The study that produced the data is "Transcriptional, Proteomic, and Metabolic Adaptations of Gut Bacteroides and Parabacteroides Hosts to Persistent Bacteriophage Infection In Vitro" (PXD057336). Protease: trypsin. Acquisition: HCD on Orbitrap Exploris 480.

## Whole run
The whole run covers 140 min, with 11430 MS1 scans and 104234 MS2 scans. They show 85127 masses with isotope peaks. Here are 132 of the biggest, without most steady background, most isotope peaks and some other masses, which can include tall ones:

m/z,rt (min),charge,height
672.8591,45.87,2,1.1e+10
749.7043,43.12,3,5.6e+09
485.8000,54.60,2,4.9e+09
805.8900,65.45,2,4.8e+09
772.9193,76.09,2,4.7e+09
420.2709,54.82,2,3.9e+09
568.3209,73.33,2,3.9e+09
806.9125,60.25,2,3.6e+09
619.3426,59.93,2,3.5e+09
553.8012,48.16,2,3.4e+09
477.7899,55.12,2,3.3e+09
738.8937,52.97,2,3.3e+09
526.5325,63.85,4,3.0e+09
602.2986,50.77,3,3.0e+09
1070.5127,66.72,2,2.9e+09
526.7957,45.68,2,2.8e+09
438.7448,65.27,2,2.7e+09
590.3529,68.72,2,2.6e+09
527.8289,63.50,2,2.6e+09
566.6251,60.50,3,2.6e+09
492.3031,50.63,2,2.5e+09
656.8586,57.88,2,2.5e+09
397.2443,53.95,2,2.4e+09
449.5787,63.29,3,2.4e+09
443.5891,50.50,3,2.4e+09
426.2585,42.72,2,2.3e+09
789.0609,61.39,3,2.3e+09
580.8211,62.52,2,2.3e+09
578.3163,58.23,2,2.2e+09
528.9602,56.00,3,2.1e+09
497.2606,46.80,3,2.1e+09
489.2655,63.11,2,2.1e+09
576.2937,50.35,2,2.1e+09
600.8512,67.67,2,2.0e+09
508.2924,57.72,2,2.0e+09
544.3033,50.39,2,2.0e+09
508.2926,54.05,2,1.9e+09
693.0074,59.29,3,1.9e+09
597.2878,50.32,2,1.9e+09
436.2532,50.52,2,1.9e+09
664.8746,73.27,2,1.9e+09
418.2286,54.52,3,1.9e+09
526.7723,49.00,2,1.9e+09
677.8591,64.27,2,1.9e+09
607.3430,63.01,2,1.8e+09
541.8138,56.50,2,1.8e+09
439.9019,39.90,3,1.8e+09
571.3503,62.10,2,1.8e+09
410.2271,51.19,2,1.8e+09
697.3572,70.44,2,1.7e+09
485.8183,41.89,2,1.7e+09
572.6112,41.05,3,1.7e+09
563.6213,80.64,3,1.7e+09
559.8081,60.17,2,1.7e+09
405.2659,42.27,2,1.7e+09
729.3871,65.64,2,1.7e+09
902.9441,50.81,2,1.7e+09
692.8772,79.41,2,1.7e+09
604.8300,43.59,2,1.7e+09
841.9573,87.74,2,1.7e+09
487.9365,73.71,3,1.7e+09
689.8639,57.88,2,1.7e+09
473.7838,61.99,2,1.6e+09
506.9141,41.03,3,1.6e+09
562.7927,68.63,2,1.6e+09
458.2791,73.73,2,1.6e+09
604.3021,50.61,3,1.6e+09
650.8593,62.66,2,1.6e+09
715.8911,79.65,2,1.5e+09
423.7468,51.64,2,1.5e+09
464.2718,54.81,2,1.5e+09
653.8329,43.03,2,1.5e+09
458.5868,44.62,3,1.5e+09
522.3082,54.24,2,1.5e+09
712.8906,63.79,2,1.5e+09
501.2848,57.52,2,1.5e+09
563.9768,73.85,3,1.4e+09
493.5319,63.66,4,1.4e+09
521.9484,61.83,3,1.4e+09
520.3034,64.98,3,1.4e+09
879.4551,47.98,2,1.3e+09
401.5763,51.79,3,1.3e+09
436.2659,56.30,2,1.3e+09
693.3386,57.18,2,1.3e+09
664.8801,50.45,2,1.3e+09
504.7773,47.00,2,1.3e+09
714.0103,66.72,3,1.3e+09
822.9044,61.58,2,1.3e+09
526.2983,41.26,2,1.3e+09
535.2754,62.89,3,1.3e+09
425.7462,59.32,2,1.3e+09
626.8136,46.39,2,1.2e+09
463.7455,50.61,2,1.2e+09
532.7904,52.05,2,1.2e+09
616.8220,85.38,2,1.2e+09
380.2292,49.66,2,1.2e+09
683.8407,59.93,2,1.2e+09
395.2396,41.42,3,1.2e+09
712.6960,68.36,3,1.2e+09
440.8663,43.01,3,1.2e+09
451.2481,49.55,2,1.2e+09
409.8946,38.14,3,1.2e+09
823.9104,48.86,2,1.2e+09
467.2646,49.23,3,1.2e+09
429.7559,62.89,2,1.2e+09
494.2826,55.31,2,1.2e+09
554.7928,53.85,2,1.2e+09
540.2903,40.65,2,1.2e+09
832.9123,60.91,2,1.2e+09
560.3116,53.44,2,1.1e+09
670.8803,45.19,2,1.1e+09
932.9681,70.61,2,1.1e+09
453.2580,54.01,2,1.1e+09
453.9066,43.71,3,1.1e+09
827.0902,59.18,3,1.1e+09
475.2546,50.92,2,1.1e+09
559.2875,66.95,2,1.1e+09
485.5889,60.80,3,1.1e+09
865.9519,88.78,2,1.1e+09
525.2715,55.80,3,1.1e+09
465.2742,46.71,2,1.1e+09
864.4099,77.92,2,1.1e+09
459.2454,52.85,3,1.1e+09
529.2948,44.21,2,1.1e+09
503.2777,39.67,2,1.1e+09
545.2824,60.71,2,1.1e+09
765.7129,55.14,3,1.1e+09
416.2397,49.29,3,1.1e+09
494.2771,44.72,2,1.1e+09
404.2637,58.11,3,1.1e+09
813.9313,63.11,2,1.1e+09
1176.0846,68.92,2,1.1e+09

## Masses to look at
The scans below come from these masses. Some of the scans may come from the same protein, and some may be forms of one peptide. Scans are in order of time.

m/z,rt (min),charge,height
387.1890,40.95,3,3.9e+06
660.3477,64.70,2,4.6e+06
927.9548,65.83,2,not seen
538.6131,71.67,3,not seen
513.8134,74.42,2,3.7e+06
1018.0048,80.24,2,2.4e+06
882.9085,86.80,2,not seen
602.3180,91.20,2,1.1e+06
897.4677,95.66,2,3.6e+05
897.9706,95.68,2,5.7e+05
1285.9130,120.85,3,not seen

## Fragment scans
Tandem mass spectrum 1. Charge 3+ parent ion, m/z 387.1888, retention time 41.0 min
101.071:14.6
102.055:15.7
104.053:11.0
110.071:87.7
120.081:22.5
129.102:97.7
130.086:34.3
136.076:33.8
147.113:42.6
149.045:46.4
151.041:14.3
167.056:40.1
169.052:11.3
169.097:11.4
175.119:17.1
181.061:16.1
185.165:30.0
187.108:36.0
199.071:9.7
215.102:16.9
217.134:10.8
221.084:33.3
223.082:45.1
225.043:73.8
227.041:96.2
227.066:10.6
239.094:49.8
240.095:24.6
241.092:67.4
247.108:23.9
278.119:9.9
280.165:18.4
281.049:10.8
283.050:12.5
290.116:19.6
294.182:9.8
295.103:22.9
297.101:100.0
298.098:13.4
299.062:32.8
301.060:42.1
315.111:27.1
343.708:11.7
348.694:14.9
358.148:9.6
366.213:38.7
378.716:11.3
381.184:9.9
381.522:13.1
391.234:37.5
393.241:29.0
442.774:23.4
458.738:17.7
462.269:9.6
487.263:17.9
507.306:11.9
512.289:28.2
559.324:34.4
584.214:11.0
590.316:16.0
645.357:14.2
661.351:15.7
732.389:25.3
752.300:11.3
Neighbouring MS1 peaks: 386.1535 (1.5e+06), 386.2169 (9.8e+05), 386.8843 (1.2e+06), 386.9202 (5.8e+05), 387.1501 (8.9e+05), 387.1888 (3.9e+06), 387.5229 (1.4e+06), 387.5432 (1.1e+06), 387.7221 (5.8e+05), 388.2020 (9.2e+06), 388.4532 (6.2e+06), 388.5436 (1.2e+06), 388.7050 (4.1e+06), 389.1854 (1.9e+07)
Match: QDGYHPAPFK (almost certain)
Peak labels:
129.102: y1-H2O
110.071: imm. H
147.113: y1
391.234: y3
559.324: y5
130.086: y1-NH3
136.076: imm. Y
120.081: imm. F
280.165: y5^2+
458.738: y8^2+
348.694: y6^2+
101.071: a1
381.522: prec-H2O^3+ isotope
752.300: b7-NH3
584.214: b5-NH3
227.066: b2-NH3
381.184: prec-H2O^3+
294.182: y2
462.269: y4

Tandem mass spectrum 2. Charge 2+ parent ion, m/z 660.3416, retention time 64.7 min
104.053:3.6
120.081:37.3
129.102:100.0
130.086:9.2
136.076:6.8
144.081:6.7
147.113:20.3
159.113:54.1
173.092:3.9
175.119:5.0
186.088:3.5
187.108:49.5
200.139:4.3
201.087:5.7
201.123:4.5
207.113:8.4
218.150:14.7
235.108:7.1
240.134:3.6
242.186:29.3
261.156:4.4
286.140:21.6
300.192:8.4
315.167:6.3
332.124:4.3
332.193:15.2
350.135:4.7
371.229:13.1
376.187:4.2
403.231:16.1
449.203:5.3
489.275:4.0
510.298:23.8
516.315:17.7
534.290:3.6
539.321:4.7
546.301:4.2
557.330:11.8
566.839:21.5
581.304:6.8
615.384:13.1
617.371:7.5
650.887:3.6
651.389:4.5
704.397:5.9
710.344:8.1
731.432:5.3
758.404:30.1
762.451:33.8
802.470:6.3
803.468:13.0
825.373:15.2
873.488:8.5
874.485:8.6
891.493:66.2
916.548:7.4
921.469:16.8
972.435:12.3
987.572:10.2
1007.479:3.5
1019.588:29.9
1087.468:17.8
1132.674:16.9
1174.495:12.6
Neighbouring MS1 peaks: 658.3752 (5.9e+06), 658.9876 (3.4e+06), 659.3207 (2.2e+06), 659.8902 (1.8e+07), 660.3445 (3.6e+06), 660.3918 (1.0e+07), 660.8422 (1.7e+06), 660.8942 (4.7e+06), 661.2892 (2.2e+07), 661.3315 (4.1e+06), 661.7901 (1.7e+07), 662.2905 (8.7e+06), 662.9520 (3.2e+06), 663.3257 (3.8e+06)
Match: SADRM[+15.9949]VQALNAK (highly likely)
Peak labels:
129.102: y1-H2O
147.113: y1
516.315: y5
332.193: y3
218.150: y2
130.086: y1-NH3
581.304: y10^2+
315.167: y3-NH3
201.123: y2-NH3
200.139: y2-H2O
104.053: imm. M
Probable second peptide in the scan: SVLKEFVLANAK (2+, m/z 659.89): b2 187.108, b3 300.192, y4 403.231, b5 557.330, y6 615.384, b6 704.397, y7 762.451, b7 803.468, y8 891.493, b8 916.548, y9 1019.588, y10 1132.674

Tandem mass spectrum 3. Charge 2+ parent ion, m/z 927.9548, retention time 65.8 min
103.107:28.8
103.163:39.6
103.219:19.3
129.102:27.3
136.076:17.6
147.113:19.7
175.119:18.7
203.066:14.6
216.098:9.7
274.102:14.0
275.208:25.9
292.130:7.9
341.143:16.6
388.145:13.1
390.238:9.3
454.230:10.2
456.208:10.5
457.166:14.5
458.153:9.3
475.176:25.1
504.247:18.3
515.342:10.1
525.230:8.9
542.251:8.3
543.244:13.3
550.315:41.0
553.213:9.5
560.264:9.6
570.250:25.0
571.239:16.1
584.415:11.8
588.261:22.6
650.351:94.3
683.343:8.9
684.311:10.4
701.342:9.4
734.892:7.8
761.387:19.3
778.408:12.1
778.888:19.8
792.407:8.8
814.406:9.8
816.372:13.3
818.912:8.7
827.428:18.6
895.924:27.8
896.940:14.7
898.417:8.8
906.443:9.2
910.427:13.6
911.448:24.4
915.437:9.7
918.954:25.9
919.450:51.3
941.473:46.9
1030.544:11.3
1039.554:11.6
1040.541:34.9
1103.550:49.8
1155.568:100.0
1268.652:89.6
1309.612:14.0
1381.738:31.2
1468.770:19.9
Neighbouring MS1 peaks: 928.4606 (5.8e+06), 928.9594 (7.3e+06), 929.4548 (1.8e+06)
Match: no peptide assigned

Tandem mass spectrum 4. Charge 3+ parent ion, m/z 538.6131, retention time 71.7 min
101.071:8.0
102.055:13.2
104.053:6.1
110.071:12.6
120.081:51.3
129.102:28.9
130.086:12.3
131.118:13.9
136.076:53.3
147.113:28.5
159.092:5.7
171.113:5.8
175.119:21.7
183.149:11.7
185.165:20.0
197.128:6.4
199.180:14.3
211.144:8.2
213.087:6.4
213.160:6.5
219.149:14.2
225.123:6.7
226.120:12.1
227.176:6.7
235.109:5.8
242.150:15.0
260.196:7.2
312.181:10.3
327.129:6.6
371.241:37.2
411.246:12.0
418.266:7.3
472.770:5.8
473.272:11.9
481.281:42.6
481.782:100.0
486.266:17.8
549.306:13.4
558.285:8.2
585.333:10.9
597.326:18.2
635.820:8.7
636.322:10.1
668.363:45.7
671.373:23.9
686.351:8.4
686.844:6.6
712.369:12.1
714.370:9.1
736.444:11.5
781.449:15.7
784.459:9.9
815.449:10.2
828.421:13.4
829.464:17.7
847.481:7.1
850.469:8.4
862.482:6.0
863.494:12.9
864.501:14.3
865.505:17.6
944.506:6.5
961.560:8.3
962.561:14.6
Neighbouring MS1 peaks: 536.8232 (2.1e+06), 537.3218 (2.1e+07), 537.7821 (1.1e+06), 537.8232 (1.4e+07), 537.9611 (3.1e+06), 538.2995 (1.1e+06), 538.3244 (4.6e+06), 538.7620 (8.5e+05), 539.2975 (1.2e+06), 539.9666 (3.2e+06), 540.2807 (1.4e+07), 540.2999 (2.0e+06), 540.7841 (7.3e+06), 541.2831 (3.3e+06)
Match: IQTPDNYIAWVHR picked at isotope +1 (almost certain)
Peak labels:
136.076: imm. Y
668.363: y5
175.119: y1
597.326: y4
781.449: y6
242.150: b2
110.071: imm. H
411.246: y3
312.181: y2
636.322: y10^2+ isotope
635.820: y10^2+
686.351: y11^2+
101.071: imm. Q
225.123: b2-NH3
327.129: internal PDN
944.506: y7
159.092: imm. W

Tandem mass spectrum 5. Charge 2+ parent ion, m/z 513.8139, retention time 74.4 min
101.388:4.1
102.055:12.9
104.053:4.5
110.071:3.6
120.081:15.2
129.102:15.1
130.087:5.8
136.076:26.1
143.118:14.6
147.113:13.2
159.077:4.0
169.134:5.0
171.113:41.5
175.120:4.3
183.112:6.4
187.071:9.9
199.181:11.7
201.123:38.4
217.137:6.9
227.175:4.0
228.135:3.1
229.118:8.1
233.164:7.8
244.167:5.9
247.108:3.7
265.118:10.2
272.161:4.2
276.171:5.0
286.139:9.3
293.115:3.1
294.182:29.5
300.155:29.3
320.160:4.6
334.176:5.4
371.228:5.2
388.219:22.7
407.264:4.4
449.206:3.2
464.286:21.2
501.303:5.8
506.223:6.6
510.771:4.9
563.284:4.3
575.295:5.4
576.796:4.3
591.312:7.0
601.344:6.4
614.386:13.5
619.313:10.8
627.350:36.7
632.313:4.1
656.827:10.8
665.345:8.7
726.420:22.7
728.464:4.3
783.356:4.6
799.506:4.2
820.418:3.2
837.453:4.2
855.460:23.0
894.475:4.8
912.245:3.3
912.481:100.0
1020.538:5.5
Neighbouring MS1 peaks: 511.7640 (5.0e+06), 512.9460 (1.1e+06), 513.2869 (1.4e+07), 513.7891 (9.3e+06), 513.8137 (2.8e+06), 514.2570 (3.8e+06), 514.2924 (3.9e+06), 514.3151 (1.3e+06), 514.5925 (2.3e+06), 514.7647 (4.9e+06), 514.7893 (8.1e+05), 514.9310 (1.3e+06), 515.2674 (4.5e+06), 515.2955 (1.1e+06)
Match: ADIILLPGSK (highly likely)
Peak labels:
300.155: b3
388.219: y4
129.102: y1-H2O
614.386: y6
147.113: y1
187.071: b2
130.087: y1-NH3
501.303: y5
272.161: a3
159.077: a2
Probable second peptide in the scan: IGEVYGIFK (2+, m/z 513.29): b2 171.113, y2 294.182, y3 407.264, y4 464.286, y5 627.350, y6 726.420, y7 855.460, y8 912.481

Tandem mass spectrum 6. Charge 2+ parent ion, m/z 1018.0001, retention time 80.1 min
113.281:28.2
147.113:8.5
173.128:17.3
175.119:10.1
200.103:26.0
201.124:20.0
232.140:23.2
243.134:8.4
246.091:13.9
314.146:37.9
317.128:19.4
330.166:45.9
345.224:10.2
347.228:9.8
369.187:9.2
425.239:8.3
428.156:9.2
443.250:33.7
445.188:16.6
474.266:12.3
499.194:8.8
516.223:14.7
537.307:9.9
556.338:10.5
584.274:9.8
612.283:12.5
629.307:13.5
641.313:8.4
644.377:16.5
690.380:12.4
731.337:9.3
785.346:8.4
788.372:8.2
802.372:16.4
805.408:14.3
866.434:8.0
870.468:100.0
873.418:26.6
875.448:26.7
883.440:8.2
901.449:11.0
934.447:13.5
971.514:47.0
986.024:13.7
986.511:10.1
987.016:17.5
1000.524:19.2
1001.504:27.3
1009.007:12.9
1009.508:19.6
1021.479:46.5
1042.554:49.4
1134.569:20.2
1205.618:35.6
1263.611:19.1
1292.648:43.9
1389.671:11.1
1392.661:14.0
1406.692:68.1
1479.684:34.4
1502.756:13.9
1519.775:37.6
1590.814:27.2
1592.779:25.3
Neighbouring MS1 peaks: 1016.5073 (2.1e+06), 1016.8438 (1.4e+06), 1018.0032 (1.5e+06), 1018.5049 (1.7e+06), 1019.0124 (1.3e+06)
Match: AQNMALNSYATPEGLEIGR (almost certain)
Peak labels:
870.468: y8
1406.692: y13
1042.554: y10
971.514: y9
1292.648: y12
314.146: b3
1519.775: y14
1205.618: y11
1590.814: y15
200.103: b2
232.140: y2
317.128: internal NMA
445.188: b4
644.377: y6
516.223: b5
1502.756: y14-NH3
246.091: internal NM
629.307: b6
612.283: b6-NH3
474.266: y4
1389.671: y13-NH3
345.224: y3
175.119: y1
428.156: b4-NH3
499.194: b5-NH3
243.134: internal LE

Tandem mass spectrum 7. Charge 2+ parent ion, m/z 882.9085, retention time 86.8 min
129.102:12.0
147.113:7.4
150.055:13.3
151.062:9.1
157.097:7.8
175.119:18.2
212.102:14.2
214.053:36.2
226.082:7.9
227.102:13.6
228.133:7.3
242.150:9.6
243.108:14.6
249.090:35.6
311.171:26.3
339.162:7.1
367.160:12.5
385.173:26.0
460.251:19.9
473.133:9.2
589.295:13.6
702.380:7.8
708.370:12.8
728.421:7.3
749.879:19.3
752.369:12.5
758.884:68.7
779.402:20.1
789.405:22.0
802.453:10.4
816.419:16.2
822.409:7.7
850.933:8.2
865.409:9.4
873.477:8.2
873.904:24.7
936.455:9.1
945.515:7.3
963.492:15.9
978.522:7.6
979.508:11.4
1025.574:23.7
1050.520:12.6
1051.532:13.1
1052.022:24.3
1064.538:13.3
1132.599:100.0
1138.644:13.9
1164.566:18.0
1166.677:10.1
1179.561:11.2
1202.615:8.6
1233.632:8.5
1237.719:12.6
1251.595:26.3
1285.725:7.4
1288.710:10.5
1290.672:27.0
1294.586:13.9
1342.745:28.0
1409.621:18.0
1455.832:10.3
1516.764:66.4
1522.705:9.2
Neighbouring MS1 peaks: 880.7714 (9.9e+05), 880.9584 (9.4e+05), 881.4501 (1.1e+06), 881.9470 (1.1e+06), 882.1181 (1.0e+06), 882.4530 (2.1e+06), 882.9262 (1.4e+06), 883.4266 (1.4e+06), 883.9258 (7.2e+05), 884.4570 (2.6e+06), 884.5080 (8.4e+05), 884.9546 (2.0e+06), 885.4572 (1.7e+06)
Match: QNLDDDTFNIDDLAR (almost certain)
Peak labels:
873.904: prec-H2O^2+
175.119: y1
1409.621: y12
816.419: y7
963.492: y8
243.108: b2
1294.586: y11
589.295: y5
1064.538: y9
1179.561: y10
1522.705: y13
226.082: b2-NH3
702.380: y6
339.162: b3-NH3

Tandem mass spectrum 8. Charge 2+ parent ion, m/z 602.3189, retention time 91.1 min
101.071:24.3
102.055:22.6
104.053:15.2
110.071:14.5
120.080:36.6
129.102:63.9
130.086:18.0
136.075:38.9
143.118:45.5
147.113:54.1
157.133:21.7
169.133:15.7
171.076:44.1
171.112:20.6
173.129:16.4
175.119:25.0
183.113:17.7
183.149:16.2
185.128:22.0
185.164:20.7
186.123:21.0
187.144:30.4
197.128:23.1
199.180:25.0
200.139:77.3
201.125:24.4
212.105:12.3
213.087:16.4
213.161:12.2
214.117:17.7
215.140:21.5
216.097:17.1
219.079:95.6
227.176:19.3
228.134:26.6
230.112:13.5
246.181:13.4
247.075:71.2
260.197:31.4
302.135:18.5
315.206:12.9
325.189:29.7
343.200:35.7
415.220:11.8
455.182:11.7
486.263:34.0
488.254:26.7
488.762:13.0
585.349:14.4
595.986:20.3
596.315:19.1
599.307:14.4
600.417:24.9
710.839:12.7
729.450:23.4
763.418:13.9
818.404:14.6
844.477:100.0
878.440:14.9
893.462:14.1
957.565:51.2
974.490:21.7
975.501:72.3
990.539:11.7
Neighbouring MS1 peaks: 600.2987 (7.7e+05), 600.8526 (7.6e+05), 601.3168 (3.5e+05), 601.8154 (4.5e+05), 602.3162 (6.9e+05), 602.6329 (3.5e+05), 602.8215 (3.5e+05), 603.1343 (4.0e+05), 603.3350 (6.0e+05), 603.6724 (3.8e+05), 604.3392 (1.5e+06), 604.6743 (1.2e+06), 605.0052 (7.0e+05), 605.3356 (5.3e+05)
Match: DMIDEGLAIVK (almost certain)
Peak labels:
844.477: y8
219.079: a2
247.075: b2
129.102: y1-H2O
147.113: y1
957.565: y9
729.450: y7
102.055: imm. E
130.086: y1-NH3
104.053: imm. M
246.181: y2

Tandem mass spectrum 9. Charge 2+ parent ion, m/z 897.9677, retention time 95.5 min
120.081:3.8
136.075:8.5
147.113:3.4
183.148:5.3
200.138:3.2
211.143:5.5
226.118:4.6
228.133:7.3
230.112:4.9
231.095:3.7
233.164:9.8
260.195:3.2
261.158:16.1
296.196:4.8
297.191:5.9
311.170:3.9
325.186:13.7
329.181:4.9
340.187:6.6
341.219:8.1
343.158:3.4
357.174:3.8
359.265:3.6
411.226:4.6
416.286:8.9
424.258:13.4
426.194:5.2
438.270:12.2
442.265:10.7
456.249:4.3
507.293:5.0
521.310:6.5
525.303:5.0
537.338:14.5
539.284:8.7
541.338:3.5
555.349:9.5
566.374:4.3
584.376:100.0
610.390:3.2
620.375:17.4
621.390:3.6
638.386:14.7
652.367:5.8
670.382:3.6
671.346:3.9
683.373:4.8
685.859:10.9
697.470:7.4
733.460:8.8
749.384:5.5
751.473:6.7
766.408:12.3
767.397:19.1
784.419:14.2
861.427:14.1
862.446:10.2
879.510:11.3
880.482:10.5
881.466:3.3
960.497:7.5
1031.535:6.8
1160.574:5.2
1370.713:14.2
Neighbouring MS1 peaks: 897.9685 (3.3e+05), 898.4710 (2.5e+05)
Match: FLYPLEAVGEGDTALAK picked at isotope +1 (highly likely)
Peak labels:
767.397: y15^2+
261.158: b2
1370.713: y14
861.427: y9
685.859: y14^2+
233.164: a2
136.075: imm. Y
960.497: y10
228.133: internal AVG
1031.535: y11
340.187: internal PLE
1160.574: y12
411.226: internal PLEA
357.174: internal EAVG
120.081: imm. F
343.158: internal VGEG
147.113: y1
200.138: y2-H2O

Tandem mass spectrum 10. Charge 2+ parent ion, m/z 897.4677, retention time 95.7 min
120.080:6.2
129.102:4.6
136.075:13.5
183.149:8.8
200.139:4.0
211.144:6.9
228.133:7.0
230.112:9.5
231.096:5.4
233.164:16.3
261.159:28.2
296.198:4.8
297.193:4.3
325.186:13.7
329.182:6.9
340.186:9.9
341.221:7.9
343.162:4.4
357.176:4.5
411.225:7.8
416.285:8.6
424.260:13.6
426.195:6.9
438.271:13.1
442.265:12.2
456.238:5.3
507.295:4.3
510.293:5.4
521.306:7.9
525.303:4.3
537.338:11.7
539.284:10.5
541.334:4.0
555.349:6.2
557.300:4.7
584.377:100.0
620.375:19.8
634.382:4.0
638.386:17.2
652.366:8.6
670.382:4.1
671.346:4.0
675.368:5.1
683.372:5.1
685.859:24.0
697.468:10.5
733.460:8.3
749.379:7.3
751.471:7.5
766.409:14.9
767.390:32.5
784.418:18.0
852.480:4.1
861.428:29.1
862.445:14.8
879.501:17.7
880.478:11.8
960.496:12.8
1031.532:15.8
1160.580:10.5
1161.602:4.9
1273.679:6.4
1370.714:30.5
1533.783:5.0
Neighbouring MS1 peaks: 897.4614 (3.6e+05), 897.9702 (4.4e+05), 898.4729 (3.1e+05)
Match: FLYPLEAVGEGDTALAK (almost certain)
Peak labels:
767.390: y15^2+
1370.714: y14
861.428: y9
261.159: b2
685.859: y14^2+
233.164: a2
1031.532: y11
136.075: imm. Y
960.496: y10
1160.580: y12
340.186: internal PLE
411.225: internal PLEA
228.133: internal AVG
120.080: imm. F
510.293: internal PLEAV
675.368: y7
1533.783: y15
129.102: y1-H2O
357.176: internal EAVG
343.162: internal VGEG
200.139: y2-H2O

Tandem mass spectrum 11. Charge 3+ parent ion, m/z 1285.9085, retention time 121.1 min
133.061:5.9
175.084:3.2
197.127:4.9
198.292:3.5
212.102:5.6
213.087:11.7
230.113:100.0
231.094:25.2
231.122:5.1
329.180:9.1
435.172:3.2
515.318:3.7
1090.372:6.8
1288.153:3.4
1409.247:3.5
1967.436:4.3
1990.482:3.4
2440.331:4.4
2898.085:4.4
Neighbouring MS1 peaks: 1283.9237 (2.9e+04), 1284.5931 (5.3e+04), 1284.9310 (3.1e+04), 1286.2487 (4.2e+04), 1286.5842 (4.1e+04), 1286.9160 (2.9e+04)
Match: unidentified

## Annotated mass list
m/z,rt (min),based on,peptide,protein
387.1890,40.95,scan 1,QDGYHPAPFK,cobQ
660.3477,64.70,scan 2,SADRM[+15.9949]VQALNAK,-
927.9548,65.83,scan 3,unassigned,-
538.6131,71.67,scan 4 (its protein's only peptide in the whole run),IQTPDNYIAWVHR picked at isotope +1,ykfC (rests on one peptide)
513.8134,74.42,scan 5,ADIILLPGSK,cobQ
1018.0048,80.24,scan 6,AQNMALNSYATPEGLEIGR,cobQ
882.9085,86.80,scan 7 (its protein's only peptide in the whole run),QNLDDDTFNIDDLAR,histidine kinase (A0A6N2TJX9) (rests on one peptide)
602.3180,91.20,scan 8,DMIDEGLAIVK,Glycosyl-hydrolase family 116 catalytic region domain-containing protein (A0AAQ0LLN3)
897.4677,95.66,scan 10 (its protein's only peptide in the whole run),FLYPLEAVGEGDTALAK,"Noncanonical pyrimidine nucleotidase, YjjG family (A0A3E4KSY5) (rests on one peptide)"
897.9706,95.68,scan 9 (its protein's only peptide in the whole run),FLYPLEAVGEGDTALAK picked at isotope +1,"Noncanonical pyrimidine nucleotidase, YjjG family (A0A3E4KSY5) (rests on one peptide)"
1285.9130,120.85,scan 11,unassigned,-

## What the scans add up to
- Scans 1, 5 and 6: 3 peptides of Cobyric acid synthase (cobQ, A0A414KXQ8, Bacteroides intestinalis). These scans cover residues 31-59 and 295-304 of its 509 residues.